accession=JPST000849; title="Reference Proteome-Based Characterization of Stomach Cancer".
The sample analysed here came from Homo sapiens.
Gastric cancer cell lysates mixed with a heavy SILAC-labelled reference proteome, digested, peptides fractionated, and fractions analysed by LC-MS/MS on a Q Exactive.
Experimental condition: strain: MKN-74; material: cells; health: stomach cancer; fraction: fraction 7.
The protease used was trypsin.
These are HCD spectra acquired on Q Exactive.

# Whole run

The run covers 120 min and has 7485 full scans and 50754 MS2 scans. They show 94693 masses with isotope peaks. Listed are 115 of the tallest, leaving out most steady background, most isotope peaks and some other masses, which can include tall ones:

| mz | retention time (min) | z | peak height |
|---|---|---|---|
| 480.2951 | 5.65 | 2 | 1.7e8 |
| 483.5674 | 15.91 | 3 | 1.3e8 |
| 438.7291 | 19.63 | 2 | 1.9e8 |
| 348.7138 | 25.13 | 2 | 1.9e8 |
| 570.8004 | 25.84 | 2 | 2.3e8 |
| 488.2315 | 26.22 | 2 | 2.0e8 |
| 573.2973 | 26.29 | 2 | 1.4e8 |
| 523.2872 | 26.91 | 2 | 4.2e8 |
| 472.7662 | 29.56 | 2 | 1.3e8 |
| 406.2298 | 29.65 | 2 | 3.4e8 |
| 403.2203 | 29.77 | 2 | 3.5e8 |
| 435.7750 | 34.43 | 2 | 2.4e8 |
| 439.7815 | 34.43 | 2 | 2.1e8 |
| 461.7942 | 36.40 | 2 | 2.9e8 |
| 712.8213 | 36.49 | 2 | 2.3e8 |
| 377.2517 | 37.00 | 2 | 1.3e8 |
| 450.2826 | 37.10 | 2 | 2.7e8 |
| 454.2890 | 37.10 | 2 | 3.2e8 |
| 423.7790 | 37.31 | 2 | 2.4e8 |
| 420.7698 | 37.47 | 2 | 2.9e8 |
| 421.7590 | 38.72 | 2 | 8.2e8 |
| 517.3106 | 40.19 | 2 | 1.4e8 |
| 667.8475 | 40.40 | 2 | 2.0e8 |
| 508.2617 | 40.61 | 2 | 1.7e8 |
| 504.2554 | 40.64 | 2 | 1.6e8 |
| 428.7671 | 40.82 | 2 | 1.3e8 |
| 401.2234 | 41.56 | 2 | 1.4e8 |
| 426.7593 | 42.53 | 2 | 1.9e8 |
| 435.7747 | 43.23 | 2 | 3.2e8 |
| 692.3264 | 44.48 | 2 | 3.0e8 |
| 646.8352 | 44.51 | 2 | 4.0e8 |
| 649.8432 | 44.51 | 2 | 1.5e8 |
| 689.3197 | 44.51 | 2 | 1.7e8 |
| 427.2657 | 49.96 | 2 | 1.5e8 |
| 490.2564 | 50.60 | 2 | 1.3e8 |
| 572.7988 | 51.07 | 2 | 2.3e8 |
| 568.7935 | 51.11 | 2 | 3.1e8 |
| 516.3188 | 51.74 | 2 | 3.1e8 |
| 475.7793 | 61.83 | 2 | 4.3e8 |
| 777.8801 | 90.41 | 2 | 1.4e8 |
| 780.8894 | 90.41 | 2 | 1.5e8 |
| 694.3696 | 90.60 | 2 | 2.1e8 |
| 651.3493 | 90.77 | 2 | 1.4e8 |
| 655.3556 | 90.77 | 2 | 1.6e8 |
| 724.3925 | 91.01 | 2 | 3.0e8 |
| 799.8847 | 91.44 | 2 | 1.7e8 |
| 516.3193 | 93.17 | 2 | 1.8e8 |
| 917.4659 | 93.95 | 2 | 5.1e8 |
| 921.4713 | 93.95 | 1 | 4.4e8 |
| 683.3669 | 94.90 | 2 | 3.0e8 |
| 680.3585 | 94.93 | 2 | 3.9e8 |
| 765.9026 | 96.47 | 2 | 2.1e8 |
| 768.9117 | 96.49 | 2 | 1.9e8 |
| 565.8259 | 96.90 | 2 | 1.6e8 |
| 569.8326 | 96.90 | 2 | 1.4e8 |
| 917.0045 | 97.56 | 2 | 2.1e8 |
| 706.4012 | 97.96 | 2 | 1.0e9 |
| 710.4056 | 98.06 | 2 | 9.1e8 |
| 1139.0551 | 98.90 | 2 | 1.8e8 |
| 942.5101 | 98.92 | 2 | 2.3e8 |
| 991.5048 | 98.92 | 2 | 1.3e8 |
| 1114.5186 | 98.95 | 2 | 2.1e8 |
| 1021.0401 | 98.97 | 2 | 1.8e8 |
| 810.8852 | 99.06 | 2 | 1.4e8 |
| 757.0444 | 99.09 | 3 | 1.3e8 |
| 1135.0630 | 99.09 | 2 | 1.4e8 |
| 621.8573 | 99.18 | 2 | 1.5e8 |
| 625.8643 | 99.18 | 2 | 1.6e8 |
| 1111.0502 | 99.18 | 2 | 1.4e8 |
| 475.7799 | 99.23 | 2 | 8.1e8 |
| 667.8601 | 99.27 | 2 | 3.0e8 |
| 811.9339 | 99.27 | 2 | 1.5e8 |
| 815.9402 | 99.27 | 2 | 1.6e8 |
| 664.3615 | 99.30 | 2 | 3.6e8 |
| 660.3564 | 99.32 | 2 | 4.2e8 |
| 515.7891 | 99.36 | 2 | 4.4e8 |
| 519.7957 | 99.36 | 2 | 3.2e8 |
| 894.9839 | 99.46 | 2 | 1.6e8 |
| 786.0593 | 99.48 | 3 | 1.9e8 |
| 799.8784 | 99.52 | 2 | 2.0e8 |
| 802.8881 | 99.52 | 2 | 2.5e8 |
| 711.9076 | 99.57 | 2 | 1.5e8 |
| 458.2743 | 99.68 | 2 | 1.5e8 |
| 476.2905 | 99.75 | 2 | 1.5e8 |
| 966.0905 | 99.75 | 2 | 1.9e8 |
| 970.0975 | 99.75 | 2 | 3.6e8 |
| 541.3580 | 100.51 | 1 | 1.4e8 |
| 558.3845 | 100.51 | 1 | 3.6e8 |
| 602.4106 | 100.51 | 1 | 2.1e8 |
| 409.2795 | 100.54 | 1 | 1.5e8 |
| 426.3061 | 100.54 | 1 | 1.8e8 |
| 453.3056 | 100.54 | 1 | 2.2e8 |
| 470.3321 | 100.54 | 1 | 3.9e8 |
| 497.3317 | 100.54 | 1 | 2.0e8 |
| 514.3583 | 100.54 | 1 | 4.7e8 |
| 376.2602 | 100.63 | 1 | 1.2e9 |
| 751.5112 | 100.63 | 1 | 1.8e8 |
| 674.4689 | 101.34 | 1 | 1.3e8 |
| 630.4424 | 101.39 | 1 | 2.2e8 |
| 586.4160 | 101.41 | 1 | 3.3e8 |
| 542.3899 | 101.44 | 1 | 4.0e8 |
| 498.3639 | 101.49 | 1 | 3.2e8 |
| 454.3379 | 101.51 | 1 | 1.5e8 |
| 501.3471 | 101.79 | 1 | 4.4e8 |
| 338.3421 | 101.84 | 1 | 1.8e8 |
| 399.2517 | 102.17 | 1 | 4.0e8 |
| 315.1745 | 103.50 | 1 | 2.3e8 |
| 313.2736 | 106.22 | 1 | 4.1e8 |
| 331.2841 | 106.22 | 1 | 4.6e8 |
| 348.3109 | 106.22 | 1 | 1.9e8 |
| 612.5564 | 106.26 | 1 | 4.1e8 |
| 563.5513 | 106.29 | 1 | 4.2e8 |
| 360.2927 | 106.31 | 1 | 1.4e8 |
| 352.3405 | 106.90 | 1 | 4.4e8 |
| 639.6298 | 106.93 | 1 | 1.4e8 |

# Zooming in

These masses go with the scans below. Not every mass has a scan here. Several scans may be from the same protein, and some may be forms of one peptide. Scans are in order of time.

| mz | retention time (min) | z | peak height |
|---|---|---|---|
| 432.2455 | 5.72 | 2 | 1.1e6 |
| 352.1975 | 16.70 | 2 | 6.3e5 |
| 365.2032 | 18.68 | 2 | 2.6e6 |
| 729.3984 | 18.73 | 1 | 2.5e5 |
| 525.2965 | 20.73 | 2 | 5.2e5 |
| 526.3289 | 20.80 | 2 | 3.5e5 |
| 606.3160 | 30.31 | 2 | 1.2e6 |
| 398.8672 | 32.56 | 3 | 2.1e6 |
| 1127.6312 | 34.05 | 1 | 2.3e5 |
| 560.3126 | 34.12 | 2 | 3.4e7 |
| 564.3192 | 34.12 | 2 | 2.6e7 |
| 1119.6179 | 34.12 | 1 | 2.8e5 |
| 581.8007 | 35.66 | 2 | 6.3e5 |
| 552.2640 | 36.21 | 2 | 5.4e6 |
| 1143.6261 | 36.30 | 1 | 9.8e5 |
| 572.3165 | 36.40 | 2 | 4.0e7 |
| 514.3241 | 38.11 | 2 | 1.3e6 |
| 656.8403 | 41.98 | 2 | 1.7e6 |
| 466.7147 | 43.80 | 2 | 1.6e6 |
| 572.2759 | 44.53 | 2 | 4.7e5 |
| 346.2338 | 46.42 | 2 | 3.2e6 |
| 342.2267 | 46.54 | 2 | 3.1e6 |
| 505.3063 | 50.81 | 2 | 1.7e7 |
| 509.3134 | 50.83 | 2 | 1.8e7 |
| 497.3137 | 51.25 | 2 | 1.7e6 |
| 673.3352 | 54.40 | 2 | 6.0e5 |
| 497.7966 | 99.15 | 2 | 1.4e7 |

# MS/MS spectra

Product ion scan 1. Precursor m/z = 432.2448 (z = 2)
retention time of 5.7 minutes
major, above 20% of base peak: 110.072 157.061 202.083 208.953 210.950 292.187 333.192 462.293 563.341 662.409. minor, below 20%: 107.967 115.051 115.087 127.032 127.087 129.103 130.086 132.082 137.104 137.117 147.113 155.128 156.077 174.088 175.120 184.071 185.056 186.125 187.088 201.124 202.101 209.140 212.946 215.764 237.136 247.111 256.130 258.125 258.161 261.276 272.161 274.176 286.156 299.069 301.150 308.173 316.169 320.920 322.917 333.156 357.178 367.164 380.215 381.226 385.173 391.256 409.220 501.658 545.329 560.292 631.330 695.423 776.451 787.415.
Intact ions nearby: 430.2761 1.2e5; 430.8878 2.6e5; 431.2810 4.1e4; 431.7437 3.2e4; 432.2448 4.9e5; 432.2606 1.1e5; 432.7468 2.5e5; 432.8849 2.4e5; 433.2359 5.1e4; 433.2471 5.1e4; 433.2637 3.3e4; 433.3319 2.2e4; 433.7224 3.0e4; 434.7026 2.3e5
Likeliest peptide: SNVTAVHK[Label:13C(6)15N(2)] - almost certain
Protein: Isocitrate dehydrogenase [NAD] subunit alpha, mitochondrial (IDH3A, P50213)
Fragment ions: 110.072 = H immonium, 137.117 = y1-H2O, 155.128 = y1, 174.088 = a2, 184.071 = b2-H2O, 185.056 = b2-NH3, 201.124 = VT internal, 202.083 = b2, 209.140 = VH-CO internal, 237.136 = VH internal, 272.161 = VTA internal, 274.176 = y2-H2O, 292.187 = y2, 301.150 = b3, 308.173 = AVH internal, 380.215 = y7-NH3++, 385.173 = b4-NH3, 391.256 = y3, 409.220 = TAVH internal, 462.293 = y4, 545.329 = y5-H2O, 563.341 = y5, 662.409 = y6, 776.451 = y7

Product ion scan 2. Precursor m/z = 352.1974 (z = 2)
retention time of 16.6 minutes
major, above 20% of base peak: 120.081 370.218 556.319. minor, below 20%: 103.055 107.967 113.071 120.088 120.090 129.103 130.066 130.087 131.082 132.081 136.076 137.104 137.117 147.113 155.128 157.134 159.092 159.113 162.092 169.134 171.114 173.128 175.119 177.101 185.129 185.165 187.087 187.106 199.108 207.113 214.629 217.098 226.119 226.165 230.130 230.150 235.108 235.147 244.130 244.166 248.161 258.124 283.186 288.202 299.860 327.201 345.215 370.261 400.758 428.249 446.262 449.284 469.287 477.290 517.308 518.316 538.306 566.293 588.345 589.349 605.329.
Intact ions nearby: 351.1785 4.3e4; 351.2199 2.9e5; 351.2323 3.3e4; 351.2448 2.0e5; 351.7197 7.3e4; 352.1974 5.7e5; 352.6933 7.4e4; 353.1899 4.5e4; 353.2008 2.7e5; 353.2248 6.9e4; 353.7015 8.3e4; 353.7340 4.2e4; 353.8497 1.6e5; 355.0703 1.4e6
Likeliest peptide: FSVSGAK[Label:13C(6)15N(2)] - almost certain
Protein: Neuroblast differentiation-associated protein AHNAK (AHNAK, Q09666)
Fragment ions: 120.081 = F immonium, 137.117 = y1-H2O, 155.128 = y1, 177.101 = y4-NH3++, 207.113 = a2, 217.098 = b2-H2O, 226.119 = VSG-H2O internal, 226.165 = y2, 235.108 = b2, 235.147 = y5++, 244.130 = VSG internal, 283.186 = y3, 370.218 = y4, 469.287 = y5, 538.306 = y6-H2O, 556.319 = y6

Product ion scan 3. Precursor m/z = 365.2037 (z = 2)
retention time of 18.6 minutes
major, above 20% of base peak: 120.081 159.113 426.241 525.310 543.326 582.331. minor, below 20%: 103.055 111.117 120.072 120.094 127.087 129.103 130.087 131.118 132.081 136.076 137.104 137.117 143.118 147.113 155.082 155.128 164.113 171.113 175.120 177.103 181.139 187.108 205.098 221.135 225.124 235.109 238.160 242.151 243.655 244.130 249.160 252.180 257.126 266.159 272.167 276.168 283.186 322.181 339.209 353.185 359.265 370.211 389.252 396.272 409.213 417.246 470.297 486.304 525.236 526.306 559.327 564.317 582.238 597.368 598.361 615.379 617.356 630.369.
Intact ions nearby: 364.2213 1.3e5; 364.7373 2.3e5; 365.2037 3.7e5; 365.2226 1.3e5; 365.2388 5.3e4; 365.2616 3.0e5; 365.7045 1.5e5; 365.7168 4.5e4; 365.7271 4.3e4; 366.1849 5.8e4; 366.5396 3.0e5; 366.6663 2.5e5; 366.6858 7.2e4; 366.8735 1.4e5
Likeliest peptide: FGVSTGR[Label:13C(6)] - almost certain
Protein: Neuroblast differentiation-associated protein AHNAK (AHNAK, Q09666)
Fragment ions: 120.081 = F immonium, 159.113 = VS-CO internal, 164.113 = y1-NH3, 177.103 = a2, 181.139 = y1, 187.108 = VS internal, 205.098 = b2, 221.135 = y2-NH3, 238.160 = y2, 244.130 = GVS internal, 276.168 = a3, 322.181 = y3-NH3, 339.209 = y3, 409.213 = y4-NH3, 426.241 = y4, 525.310 = y5, 564.317 = y6-H2O, 582.331 = y6

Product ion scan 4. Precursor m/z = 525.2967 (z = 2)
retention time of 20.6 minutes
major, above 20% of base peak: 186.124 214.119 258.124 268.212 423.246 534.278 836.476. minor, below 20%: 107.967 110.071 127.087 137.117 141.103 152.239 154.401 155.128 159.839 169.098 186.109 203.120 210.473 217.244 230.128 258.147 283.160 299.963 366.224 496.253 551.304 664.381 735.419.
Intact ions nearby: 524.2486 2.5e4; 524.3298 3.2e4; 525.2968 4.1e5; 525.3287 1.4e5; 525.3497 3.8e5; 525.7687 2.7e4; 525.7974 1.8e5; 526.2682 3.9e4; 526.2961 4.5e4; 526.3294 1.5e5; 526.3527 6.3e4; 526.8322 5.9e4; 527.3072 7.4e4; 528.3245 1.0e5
Likeliest peptide: NVTAIQGPGGK[Label:13C(6)15N(2)] - almost certain
Protein: Isocitrate dehydrogenase [NAD] subunit alpha, mitochondrial (IDH3A, P50213)
Fragment ions: 137.117 = y1-H2O, 155.128 = y1, 186.124 = a2, 214.119 = b2, 366.224 = y4, 423.246 = y5, 534.278 = y6-NH3, 551.304 = y6, 735.419 = y8, 836.476 = y9

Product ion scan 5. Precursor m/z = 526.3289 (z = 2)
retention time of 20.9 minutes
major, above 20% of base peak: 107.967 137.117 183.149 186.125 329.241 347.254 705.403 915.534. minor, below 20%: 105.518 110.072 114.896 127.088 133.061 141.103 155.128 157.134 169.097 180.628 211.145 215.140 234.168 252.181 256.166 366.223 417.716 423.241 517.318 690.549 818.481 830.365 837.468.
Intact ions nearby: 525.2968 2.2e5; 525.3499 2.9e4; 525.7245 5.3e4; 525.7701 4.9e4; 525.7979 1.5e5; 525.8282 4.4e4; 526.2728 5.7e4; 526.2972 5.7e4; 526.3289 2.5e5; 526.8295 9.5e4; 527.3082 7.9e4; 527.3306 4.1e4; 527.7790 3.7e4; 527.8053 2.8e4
Likeliest peptide: K[Label:13C(6)15N(2)]PIPLENPK[Label:13C(6)15N(2)] - almost certain
Protein: Nucleolar complex protein 3 homolog (NOC3L, Q8WTT2)
Fragment ions: 137.117 = y1-H2O, 155.128 = y1, 183.149 = PI-CO internal, 211.145 = PI internal, 234.168 = b2, 252.181 = y2, 329.241 = b3-H2O, 347.254 = b3, 366.223 = y3, 517.318 = p-H2O++, 705.403 = y6, 818.481 = y7, 915.534 = y8

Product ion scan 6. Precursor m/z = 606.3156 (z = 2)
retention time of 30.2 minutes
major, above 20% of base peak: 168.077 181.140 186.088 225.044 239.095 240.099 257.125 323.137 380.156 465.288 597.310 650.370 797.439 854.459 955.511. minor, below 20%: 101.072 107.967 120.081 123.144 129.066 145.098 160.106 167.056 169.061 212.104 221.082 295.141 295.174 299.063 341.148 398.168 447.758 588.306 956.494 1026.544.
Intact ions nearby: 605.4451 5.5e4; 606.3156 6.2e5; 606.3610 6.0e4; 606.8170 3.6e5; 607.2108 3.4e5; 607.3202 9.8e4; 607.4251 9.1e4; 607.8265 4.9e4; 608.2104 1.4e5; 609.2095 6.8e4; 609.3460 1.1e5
Likeliest peptide: QGATGFGQGNIR[Label:13C(6)] - almost certain
Protein: 4-hydroxyphenylpyruvate dioxygenase-like protein (HPDL, Q96IR7)
Fragment ions: 101.072 = a1, 120.081 = F immonium, 129.066 = GA internal, 168.077 = b2-H2O, 169.061 = b2-NH3, 181.140 = y1, 186.088 = b2, 240.099 = b3-NH3, 257.125 = b3, 341.148 = b4-NH3, 398.168 = b5-NH3, 465.288 = y4, 597.310 = p-H2O++, 650.370 = y6, 797.439 = y7, 854.459 = y8, 955.511 = y9, 1026.544 = y10

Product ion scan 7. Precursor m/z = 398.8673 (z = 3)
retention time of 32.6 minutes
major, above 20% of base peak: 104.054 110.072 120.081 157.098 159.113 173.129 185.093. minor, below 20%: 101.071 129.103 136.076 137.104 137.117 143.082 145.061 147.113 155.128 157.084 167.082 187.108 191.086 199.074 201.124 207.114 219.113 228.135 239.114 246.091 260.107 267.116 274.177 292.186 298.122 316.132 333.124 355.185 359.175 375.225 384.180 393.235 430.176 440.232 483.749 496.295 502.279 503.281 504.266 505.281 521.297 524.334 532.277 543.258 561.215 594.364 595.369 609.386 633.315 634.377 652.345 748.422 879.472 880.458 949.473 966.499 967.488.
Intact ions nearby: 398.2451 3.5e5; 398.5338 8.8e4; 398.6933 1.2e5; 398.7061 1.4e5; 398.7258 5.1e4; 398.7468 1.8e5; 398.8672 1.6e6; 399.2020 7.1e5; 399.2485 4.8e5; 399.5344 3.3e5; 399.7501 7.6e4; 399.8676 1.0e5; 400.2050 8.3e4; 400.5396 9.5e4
Likeliest peptide: MPSMNIQTHK[Label:13C(6)15N(2)] - almost certain
Protein: Neuroblast differentiation-associated protein AHNAK (AHNAK, Q09666)
Fragment ions: 101.071 = Q immonium, 104.054 = M immonium, 110.072 = H immonium, 137.117 = y1-H2O, 155.128 = y1, 157.098 = PS-CO internal, 167.082 = PS-H2O internal, 185.093 = PS internal, 228.135 = NI internal, 239.114 = TH internal, 246.091 = MN internal, 274.177 = y2-H2O, 292.186 = y2, 298.122 = b3-H2O, 316.132 = b3, 333.124 = SMN internal, 355.185 = y9+++, 359.175 = MNI internal, 375.225 = y3-H2O, 393.235 = y3, 430.176 = PSMN internal, 440.232 = y7++, 483.749 = y8++, 503.281 = y4-H2O, 504.266 = y4-NH3, 521.297 = y4, 532.277 = y9++, 543.258 = PSMNI internal, 561.215 = b5, 634.377 = y5, 748.422 = y6, 879.472 = y7, 949.473 = y8-NH3, 966.499 = y8

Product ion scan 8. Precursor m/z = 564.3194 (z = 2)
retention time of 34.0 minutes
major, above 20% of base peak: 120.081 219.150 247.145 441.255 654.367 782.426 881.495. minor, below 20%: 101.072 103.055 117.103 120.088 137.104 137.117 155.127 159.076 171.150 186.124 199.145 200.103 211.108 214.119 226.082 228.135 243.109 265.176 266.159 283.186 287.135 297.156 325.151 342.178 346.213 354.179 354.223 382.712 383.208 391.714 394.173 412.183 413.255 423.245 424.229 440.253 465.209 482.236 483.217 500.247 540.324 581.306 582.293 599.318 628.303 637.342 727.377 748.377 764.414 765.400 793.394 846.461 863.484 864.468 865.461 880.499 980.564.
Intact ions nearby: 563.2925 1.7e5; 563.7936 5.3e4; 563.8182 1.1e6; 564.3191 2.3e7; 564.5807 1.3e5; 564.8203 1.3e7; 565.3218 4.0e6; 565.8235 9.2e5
Likeliest peptide: FVVQNVSAQK[Label:13C(6)15N(2)] - almost certain
Protein: Heat shock protein 105 kDa (HSPH1, Q92598)
Fragment ions: 101.072 = Q immonium, 120.081 = F immonium, 137.117 = y1-H2O, 155.127 = y1, 159.076 = SA internal, 171.150 = VV-CO internal, 186.124 = NV-CO internal, 199.145 = VV internal, 200.103 = AQ internal, 214.119 = NV internal, 219.150 = a2, 228.135 = VQ internal, 243.109 = QN internal, 247.145 = b2, 265.176 = y2-H2O, 266.159 = y2-NH3, 283.186 = y2, 287.135 = SAQ internal, 342.178 = VQN internal, 346.213 = b3, 354.223 = y3, 382.712 = y7-H2O++, 391.714 = y7++, 423.245 = y4-H2O, 424.229 = y4-NH3, 441.255 = y4, 540.324 = y5, 637.342 = y6-NH3, 654.367 = y6, 764.414 = y7-H2O, 765.400 = y7-NH3, 782.426 = y7, 863.484 = y8-H2O, 864.468 = y8-NH3, 881.495 = y8, 980.564 = y9

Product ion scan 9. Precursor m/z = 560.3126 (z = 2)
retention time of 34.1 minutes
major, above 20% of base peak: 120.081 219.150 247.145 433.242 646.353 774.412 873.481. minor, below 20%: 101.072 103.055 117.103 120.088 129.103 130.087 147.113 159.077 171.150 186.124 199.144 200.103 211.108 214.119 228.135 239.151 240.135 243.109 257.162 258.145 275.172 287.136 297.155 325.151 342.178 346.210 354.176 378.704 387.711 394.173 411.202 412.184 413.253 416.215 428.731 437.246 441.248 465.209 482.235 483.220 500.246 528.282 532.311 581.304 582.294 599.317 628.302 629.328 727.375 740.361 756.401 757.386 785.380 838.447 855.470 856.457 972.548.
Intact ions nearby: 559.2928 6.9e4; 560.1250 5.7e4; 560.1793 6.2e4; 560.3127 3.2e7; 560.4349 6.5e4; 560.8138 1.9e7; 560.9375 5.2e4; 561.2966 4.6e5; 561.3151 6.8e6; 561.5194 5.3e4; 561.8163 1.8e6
Compared with scan 8, this peptide measures about 8.01 Da lighter. Shared peaks include scan 8's b2 and b3. Shifted by that mass: scan 8's y1 to 147.113, y2 to 275.172, y4 to 433.242, y5 to 532.311, y6 to 646.353.
Likeliest peptide: FVVQNVSAQK - almost certain
Protein: Heat shock protein 105 kDa (HSPH1, Q92598)
Fragment ions: 101.072 = Q immonium, 120.081 = F immonium, 129.103 = y1-H2O, 130.087 = y1-NH3, 147.113 = y1, 159.077 = SA internal, 171.150 = VV-CO internal, 186.124 = NV-CO internal, 199.144 = VV internal, 200.103 = AQ internal, 214.119 = NV internal, 219.150 = a2, 228.135 = VQ internal, 243.109 = QN internal, 247.145 = b2, 257.162 = y2-H2O, 258.145 = y2-NH3, 275.172 = y2, 287.136 = SAQ internal, 342.178 = VQN internal, 346.210 = b3, 378.704 = y7-H2O++, 387.711 = y7++, 416.215 = y4-NH3, 428.731 = y8-NH3++, 433.242 = y4, 437.246 = y8++, 441.248 = VVQN internal, 532.311 = y5, 629.328 = y6-NH3, 646.353 = y6, 756.401 = b7-H2O, 757.386 = b7-NH3, 774.412 = b7, 855.470 = y8-H2O, 856.457 = y8-NH3, 873.481 = y8, 972.548 = y9

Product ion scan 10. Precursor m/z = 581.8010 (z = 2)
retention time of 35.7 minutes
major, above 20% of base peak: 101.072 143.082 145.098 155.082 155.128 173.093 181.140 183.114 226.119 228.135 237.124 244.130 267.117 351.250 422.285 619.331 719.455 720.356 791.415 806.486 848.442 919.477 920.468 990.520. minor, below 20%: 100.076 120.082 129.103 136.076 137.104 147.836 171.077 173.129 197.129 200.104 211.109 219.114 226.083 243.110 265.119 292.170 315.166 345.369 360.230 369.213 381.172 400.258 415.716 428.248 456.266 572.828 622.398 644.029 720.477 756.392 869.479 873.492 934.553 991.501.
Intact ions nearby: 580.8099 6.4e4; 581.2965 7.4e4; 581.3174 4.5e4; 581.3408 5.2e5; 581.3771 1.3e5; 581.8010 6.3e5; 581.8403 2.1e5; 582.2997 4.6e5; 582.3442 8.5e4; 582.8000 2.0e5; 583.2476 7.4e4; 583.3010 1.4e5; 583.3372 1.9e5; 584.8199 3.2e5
Likeliest peptide: ATAAGATYFQR[Label:13C(6)] - almost certain
Protein: Transmembrane protein 254 (TMEM254, Q8TBM7)
Fragment ions: 101.072 = Q immonium, 120.082 = F immonium, 136.076 = Y immonium, 143.082 = AA internal, 145.098 = a2, 155.082 = b2-H2O, 173.093 = b2, 181.140 = y1, 200.104 = AAG internal, 226.119 = b3-H2O, 237.124 = TY-CO internal, 244.130 = b3, 265.119 = TY internal, 292.170 = y2-NH3, 315.166 = b4, 415.716 = y7-H2O++, 456.266 = y3, 619.331 = y4, 791.415 = y6, 848.442 = y7, 919.477 = y8, 990.520 = y9

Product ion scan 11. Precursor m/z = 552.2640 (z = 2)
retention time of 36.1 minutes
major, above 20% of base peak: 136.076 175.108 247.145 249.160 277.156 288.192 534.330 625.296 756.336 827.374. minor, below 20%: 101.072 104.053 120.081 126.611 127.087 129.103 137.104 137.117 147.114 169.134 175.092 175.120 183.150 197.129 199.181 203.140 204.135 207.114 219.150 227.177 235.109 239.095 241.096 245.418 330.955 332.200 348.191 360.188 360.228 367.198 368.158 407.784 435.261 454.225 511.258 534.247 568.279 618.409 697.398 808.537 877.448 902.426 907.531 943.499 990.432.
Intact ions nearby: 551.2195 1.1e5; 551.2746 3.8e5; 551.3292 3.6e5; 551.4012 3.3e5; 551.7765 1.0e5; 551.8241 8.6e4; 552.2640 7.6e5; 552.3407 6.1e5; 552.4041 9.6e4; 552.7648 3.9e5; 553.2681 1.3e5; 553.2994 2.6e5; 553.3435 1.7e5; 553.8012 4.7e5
Likeliest peptide: IYAMGGGSYGK - almost certain
Protein: Gigaxonin (GAN, Q9H2C0)
Fragment ions: 104.053 = M immonium, 129.103 = y1-H2O, 136.076 = Y immonium, 147.114 = y1, 204.135 = y2, 207.114 = YA-CO internal, 235.109 = YA internal, 249.160 = a2, 277.156 = b2, 348.191 = b3, 367.198 = y3, 454.225 = y4, 511.258 = y5, 568.279 = y6, 625.296 = y7, 756.336 = y8, 827.374 = y9, 990.432 = y10

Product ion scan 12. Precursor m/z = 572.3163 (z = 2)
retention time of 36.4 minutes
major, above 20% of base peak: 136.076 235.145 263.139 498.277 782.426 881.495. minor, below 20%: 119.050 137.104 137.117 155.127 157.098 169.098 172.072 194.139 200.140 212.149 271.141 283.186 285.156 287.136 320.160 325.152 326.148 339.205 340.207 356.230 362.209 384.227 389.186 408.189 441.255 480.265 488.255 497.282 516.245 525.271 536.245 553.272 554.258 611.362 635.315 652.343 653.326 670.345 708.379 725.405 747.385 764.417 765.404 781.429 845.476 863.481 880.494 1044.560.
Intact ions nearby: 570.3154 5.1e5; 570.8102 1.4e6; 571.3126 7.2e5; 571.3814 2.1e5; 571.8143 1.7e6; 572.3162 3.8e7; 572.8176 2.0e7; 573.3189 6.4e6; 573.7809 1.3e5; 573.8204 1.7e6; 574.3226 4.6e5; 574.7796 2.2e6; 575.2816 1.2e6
Likeliest peptide: VYVGNLGTGAGK[Label:13C(6)15N(2)] - almost certain
Protein: Serine/arginine-rich splicing factor 7 (SRSF7, Q16629)
Fragment ions: 136.076 = Y immonium, 137.117 = y1-H2O, 155.127 = y1, 157.098 = VG internal, 172.072 = GN internal, 194.139 = y2-H2O, 212.149 = y2, 235.145 = a2, 263.139 = b2, 271.141 = VGN internal, 283.186 = y3, 285.156 = GNL internal, 287.136 = GTGA internal, 320.160 = YVG internal, 340.207 = y4, 362.209 = b3, 384.227 = VGNL internal, 441.255 = y5, 480.265 = y6-H2O, 498.277 = y6, 516.245 = b5-NH3, 611.362 = y7, 708.379 = y8-NH3, 725.405 = y8, 764.417 = y9-H2O, 765.404 = y9-NH3, 782.426 = y9, 863.481 = y10-H2O, 881.495 = y10, 1044.560 = y11

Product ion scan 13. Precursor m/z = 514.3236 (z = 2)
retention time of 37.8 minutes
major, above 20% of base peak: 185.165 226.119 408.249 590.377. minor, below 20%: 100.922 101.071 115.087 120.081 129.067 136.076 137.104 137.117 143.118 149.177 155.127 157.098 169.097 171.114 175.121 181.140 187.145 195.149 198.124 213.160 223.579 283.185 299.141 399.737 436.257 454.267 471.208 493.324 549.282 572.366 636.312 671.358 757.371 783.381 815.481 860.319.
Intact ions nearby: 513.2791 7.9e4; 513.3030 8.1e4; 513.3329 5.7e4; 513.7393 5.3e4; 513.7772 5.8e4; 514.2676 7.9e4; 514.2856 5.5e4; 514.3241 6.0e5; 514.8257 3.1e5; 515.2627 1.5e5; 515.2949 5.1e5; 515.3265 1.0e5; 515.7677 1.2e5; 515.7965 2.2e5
Likeliest peptide: IVPQPPLQK[Label:13C(6)15N(2)] - almost certain
Protein: Protein transport protein Sec24B (SEC24B, O95487)
Fragment ions: 101.071 = Q immonium, 137.117 = y1-H2O, 155.127 = y1, 185.165 = a2, 195.149 = b2-H2O, 198.124 = PQ-CO internal, 213.160 = b2, 226.119 = PQ internal, 283.185 = y2, 399.737 = y7-NH3++, 408.249 = y7++, 436.257 = QPPL internal, 493.324 = y4, 590.377 = y5, 815.481 = y7

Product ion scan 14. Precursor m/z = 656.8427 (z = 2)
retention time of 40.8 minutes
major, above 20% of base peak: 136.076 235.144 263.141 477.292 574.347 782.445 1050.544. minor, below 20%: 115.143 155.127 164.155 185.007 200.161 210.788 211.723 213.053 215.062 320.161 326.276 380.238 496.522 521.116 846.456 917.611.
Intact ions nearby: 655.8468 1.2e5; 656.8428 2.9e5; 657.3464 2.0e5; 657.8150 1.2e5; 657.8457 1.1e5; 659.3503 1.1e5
Likeliest peptide: YVGFGNTPPPQK[Label:13C(6)15N(2)] - almost certain
Protein: ADP-ribosylation factor GTPase-activating protein 1 (ARFGAP1, Q8N6T3)
Fragment ions: 136.076 = Y immonium, 155.127 = y1, 235.144 = a2, 263.141 = b2, 320.161 = b3, 380.238 = y3, 477.292 = y4, 574.347 = y5, 846.456 = y8, 1050.544 = y10

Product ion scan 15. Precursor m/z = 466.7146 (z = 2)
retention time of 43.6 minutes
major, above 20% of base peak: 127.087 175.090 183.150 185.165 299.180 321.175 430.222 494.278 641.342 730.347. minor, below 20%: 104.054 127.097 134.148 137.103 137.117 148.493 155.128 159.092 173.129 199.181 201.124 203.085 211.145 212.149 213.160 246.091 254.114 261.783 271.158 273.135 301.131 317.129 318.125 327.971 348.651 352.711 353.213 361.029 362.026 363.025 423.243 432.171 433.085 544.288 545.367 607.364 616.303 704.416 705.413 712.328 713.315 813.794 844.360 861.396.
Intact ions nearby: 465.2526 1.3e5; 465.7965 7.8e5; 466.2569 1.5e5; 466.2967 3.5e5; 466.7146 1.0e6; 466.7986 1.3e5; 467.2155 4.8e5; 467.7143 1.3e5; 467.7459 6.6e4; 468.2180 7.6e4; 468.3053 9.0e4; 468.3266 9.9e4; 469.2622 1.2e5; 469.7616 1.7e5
Likeliest peptide: AMNWMSGK[Label:13C(6)15N(2)] - almost certain
Protein: ATP-dependent 6-phosphofructokinase, muscle type (PFKM, P08237)
Fragment ions: 104.054 = M immonium, 137.117 = y1-H2O, 155.128 = y1, 159.092 = W immonium, 175.090 = a2, 203.085 = b2, 212.149 = y2, 299.180 = y3, 317.129 = b3, 430.222 = y4, 432.171 = MNW internal, 616.303 = y5, 712.328 = y6-H2O, 713.315 = y6-NH3, 730.347 = y6, 844.360 = y7-NH3

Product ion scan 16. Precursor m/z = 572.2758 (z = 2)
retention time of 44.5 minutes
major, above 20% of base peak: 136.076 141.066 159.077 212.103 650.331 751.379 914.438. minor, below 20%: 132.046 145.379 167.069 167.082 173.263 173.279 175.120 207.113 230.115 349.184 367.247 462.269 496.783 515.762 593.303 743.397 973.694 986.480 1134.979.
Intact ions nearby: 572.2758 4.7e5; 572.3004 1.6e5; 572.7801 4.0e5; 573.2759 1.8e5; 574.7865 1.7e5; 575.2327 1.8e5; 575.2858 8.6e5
Likeliest peptide: ASAYTGMLSSR - almost certain
Protein: InaD-like protein (PATJ, Q8NI35)
Fragment ions: 136.076 = Y immonium, 141.066 = b2-H2O, 159.077 = b2, 175.120 = y1, 212.103 = b3-H2O, 230.115 = b3, 349.184 = y3, 462.269 = y4, 650.331 = y6, 751.379 = y7, 914.438 = y8

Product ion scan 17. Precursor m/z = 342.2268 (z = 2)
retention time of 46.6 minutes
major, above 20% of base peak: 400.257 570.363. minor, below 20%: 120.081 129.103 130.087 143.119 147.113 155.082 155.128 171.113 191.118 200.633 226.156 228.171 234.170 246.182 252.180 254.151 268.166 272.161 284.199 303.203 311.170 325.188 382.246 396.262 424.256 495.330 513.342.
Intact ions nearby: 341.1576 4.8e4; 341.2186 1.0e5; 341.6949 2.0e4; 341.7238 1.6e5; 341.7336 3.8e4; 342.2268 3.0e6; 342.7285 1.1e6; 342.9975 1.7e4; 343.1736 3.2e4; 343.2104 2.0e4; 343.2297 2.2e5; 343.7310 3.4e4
Likeliest peptide: IGIPGVK - almost certain
Protein: Neuroblast differentiation-associated protein AHNAK (AHNAK, Q09666)
Fragment ions: 129.103 = y1-H2O, 130.087 = y1-NH3, 143.119 = a2, 147.113 = y1, 155.082 = PG internal, 171.113 = b2, 200.633 = y4++, 228.171 = y2-H2O, 246.182 = y2, 254.151 = PGV internal, 268.166 = GIP internal, 284.199 = b3, 303.203 = y3, 325.188 = GIPG internal, 382.246 = y4-H2O, 400.257 = y4, 513.342 = y5, 570.363 = y6

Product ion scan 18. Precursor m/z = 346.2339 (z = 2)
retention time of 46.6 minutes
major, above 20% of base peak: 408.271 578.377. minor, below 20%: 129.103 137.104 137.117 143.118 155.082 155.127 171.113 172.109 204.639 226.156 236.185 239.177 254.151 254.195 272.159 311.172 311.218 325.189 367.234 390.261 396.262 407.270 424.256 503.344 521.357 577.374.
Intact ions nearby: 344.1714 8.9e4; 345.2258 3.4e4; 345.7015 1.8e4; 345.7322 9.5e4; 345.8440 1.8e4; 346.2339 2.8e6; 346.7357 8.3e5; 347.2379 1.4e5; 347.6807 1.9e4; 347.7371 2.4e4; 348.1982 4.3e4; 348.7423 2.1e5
Compared with scan 17, this peptide measures about 8.01 Da heavier. Shared peaks include that scan's b2. Shifted by that mass, divided by the ion's charge: that scan's y1 to 155.127, y2 to 254.195, y3 to 311.218, y4 to 408.271, y4++ to 204.639.
Likeliest peptide: IGIPGVK[Label:13C(6)15N(2)] - almost certain
Protein: Neuroblast differentiation-associated protein AHNAK (AHNAK, Q09666)
Fragment ions: 137.117 = y1-H2O, 143.118 = a2, 155.082 = PG internal, 155.127 = y1, 171.113 = b2, 204.639 = y4++, 236.185 = y2-H2O, 254.151 = PGV internal, 254.195 = y2, 311.218 = y3, 325.189 = GIPG internal, 367.234 = IPGV internal, 390.261 = y4-H2O, 408.271 = y4, 521.357 = y5, 578.377 = y6

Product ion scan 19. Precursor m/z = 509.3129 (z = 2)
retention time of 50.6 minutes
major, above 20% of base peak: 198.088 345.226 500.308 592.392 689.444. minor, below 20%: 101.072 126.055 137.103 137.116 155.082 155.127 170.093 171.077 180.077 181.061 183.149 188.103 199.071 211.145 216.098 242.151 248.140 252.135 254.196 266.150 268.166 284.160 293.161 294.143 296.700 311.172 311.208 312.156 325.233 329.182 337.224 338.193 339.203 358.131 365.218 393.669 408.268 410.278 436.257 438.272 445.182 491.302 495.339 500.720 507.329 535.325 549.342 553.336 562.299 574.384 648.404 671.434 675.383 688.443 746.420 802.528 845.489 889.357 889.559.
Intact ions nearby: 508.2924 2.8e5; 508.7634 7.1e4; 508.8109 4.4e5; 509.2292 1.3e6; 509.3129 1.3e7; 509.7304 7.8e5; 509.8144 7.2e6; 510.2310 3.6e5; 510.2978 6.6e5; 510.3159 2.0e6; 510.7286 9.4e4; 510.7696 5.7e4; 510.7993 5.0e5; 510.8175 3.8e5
Likeliest peptide: QSLPPGLAVK[Label:13C(6)15N(2)] - almost certain
Protein: Large ribosomal subunit protein eL38 (RPL38, P63173)
Fragment ions: 101.072 = a1, 137.116 = y1-H2O, 155.082 = PG internal, 155.127 = y1, 183.149 = LP-CO internal, 188.103 = a2, 198.088 = b2-H2O, 199.071 = b2-NH3, 211.145 = LP internal, 216.098 = b2, 242.151 = GLA internal, 252.135 = PPG internal, 254.196 = y2, 268.166 = PGL internal, 296.700 = y6++, 311.172 = b3-H2O, 312.156 = b3-NH3, 325.233 = y3, 329.182 = b3, 339.203 = PGLA internal, 345.226 = y7++, 365.218 = LPPG internal, 436.257 = PPGLA internal, 438.272 = PGLAV internal, 495.339 = y5, 500.308 = p-H2O++, 535.325 = PPGLAV internal, 562.299 = b6-H2O, 592.392 = y6, 675.383 = b7-H2O, 689.444 = y7, 746.420 = b8-H2O, 802.528 = y8, 845.489 = b9-H2O, 889.559 = y9

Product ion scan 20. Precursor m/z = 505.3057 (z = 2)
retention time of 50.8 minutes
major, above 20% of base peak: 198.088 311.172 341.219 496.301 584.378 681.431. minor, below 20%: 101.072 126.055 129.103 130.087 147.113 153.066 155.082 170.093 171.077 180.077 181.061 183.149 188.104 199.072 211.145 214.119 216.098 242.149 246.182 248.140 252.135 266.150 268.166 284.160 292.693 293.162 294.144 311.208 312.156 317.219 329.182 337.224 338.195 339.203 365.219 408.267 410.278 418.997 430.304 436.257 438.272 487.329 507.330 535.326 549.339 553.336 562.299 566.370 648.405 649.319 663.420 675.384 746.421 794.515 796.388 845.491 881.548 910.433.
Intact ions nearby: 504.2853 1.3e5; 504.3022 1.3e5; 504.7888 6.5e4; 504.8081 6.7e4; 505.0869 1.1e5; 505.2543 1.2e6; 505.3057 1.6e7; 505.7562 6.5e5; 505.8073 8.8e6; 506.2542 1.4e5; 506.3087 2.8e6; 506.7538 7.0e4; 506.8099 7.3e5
Relative to scan 19, the neutral mass is about 8.01 Da lighter. The peaks in common include that scan's b2 and b3. Shifted by that mass: that scan's y1 to 147.113, y2 to 246.182, y3 to 317.219, y5 to 487.329, y6 to 584.378.
Likeliest peptide: QSLPPGLAVK - almost certain
Protein: Large ribosomal subunit protein eL38 (RPL38, P63173)
Fragment ions: 101.072 = a1, 129.103 = y1-H2O, 130.087 = y1-NH3, 147.113 = y1, 155.082 = PG internal, 183.149 = LP-CO internal, 188.104 = a2, 198.088 = b2-H2O, 199.072 = b2-NH3, 211.145 = LP internal, 216.098 = b2, 242.149 = GLA internal, 246.182 = y2, 252.135 = PPG internal, 268.166 = PGL internal, 292.693 = y6++, 311.172 = b3-H2O, 312.156 = b3-NH3, 317.219 = y3, 329.182 = b3, 339.203 = PGLA internal, 341.219 = y7++, 365.219 = LPPG internal, 430.304 = y4, 436.257 = PPGLA internal, 438.272 = PGLAV internal, 487.329 = y5, 496.301 = p-H2O++, 535.326 = PPGLAV internal, 562.299 = b6-H2O, 584.378 = y6, 675.384 = b7-H2O, 681.431 = y7, 746.421 = b8-H2O, 794.515 = y8, 845.491 = b9-H2O, 881.548 = y9

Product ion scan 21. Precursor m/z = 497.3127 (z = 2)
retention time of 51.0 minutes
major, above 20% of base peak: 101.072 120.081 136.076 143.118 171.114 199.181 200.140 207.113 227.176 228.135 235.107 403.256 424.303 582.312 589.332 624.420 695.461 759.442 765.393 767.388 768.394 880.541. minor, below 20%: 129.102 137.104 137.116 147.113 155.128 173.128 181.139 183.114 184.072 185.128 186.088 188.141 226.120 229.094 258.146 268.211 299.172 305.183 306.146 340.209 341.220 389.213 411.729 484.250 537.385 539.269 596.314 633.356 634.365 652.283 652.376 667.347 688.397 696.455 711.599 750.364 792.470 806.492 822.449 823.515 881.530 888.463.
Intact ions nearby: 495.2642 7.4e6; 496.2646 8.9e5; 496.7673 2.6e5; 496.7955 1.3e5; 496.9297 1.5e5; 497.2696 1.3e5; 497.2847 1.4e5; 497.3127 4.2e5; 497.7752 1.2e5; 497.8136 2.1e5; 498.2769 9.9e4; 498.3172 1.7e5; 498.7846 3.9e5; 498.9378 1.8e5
Likeliest peptide: LGQASLGVIK[Label:13C(6)15N(2)] - almost certain
Protein: Nucleolar complex protein 3 homolog (NOC3L, Q8WTT2)
Fragment ions: 101.072 = Q immonium, 137.116 = y1-H2O, 143.118 = a2, 155.128 = y1, 171.114 = b2, 258.146 = SLG internal, 268.211 = y2, 299.172 = b3, 403.256 = y8-H2O++, 424.303 = y4, 537.385 = y5, 624.420 = y6, 695.461 = y7, 806.492 = y8-NH3, 823.515 = y8, 880.541 = y9

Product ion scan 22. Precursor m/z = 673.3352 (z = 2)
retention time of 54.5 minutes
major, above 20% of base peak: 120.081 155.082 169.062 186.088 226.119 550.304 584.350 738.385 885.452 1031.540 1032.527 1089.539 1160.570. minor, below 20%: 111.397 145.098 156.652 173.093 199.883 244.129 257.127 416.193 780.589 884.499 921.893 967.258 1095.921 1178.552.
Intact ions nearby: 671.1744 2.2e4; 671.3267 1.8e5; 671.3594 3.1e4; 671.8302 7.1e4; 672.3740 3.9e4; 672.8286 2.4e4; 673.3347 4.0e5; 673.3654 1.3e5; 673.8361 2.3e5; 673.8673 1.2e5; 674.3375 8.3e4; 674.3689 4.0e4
Likeliest peptide: GQAGFFSTPGGASR[Label:13C(6)] - highly likely
Protein: Exocyst complex component 8 (EXOC8, Q8IYI6)
Fragment ions: 120.081 = F immonium, 155.082 = PG internal, 169.062 = b2-NH3, 186.088 = b2, 257.127 = b3, 550.304 = y6, 738.385 = y8, 885.452 = y9, 1032.527 = y10, 1089.539 = y11, 1160.570 = y12

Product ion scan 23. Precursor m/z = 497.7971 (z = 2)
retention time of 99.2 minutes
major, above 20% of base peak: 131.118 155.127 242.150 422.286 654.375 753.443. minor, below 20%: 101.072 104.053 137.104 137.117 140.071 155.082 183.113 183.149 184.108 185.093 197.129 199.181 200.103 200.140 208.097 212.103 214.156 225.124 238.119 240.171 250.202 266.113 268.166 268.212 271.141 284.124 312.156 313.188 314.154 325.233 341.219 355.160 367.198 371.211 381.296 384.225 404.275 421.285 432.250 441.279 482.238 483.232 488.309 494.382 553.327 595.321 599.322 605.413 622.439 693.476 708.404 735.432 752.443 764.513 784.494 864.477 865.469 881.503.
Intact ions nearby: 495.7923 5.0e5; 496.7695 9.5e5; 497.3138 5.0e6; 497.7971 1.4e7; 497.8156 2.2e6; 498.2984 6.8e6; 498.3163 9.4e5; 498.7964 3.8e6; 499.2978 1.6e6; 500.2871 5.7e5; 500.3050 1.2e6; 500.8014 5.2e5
Likeliest peptide: LQVTMPGIK[Label:13C(6)15N(2)] - almost certain
Protein: Neuroblast differentiation-associated protein AHNAK (AHNAK, Q09666)
Fragment ions: 101.072 = Q immonium, 104.053 = M immonium, 137.117 = y1-H2O, 155.082 = PG internal, 155.127 = y1, 214.156 = a2, 225.124 = b2-NH3, 242.150 = b2, 250.202 = y2-H2O, 268.166 = PGI internal, 268.212 = y2, 325.233 = y3, 341.219 = b3, 404.275 = y4-H2O, 422.286 = y4, 432.250 = y8-H2O++, 553.327 = y5, 654.375 = y6, 735.432 = y7-H2O, 753.443 = y7, 864.477 = y8-NH3, 881.503 = y8

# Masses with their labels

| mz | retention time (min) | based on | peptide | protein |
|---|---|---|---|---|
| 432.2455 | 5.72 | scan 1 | SNVTAVHK[Label:13C(6)15N(2)] | IDH3A |
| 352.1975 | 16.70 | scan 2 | FSVSGAK[Label:13C(6)15N(2)] | AHNAK |
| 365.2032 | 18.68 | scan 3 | FGVSTGR[Label:13C(6)] | AHNAK |
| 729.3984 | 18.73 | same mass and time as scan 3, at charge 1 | FGVSTGR[Label:13C(6)] | AHNAK |
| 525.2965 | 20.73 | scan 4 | NVTAIQGPGGK[Label:13C(6)15N(2)] | IDH3A |
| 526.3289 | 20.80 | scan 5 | K[Label:13C(6)15N(2)]PIPLENPK[Label:13C(6)15N(2)] | NOC3L |
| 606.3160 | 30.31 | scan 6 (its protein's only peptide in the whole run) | QGATGFGQGNIR[Label:13C(6)] | HPDL (rests on one peptide) |
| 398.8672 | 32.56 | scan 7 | MPSMNIQTHK[Label:13C(6)15N(2)] | AHNAK |
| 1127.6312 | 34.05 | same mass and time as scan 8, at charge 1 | FVVQNVSAQK[Label:13C(6)15N(2)] | HSPH1 |
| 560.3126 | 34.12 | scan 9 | FVVQNVSAQK | HSPH1 |
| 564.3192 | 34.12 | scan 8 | FVVQNVSAQK[Label:13C(6)15N(2)] | HSPH1 |
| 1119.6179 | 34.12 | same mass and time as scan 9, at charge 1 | FVVQNVSAQK | HSPH1 |
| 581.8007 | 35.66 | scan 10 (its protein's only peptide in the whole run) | ATAAGATYFQR[Label:13C(6)] | TMEM254 (rests on one peptide) |
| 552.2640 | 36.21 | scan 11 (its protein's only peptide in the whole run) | IYAMGGGSYGK | GAN (rests on one peptide) |
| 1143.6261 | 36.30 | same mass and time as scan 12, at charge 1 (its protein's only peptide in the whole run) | VYVGNLGTGAGK[Label:13C(6)15N(2)] | SRSF7 (rests on one peptide) |
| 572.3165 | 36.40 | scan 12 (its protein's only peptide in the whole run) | VYVGNLGTGAGK[Label:13C(6)15N(2)] | SRSF7 (rests on one peptide) |
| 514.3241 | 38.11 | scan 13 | IVPQPPLQK[Label:13C(6)15N(2)] | SEC24B |
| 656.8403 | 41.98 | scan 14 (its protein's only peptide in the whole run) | YVGFGNTPPPQK[Label:13C(6)15N(2)] | ARFGAP1 (rests on one peptide) |
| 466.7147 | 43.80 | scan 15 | AMNWMSGK[Label:13C(6)15N(2)] | PFKM |
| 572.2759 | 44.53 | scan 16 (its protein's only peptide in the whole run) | ASAYTGMLSSR | PATJ (rests on one peptide) |
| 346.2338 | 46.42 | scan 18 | IGIPGVK[Label:13C(6)15N(2)] | AHNAK |
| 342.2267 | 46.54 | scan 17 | IGIPGVK | AHNAK |
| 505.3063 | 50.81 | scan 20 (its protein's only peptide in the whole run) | QSLPPGLAVK | RPL38 (rests on one peptide) |
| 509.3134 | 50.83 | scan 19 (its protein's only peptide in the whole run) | QSLPPGLAVK[Label:13C(6)15N(2)] | RPL38 (rests on one peptide) |
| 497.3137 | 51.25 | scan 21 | LGQASLGVIK[Label:13C(6)15N(2)] | NOC3L |
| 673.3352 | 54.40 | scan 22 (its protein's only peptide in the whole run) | GQAGFFSTPGGASR[Label:13C(6)] | EXOC8 (rests on one peptide) |
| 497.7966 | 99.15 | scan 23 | LQVTMPGIK[Label:13C(6)15N(2)] | AHNAK |

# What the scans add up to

- Scans 1 and 4: 2 peptides of Isocitrate dehydrogenase [NAD] subunit alpha, mitochondrial (IDH3A, P50213). These scans cover residues 67-77 and 193-200 of its 366 residues.
- Scans 2, 3, 7, 17, 18 and 23: 5 peptides of Neuroblast differentiation-associated protein AHNAK (AHNAK, Q09666). These scans cover residues 244-252, 314-320, 439-445, 1569-1578 and 5241-5247 of its 5890 residues.
- Scans 5 and 21: 2 peptides of Nucleolar complex protein 3 homolog (NOC3L, Q8WTT2). These scans cover residues 60-68 and 394-403 of its 800 residues.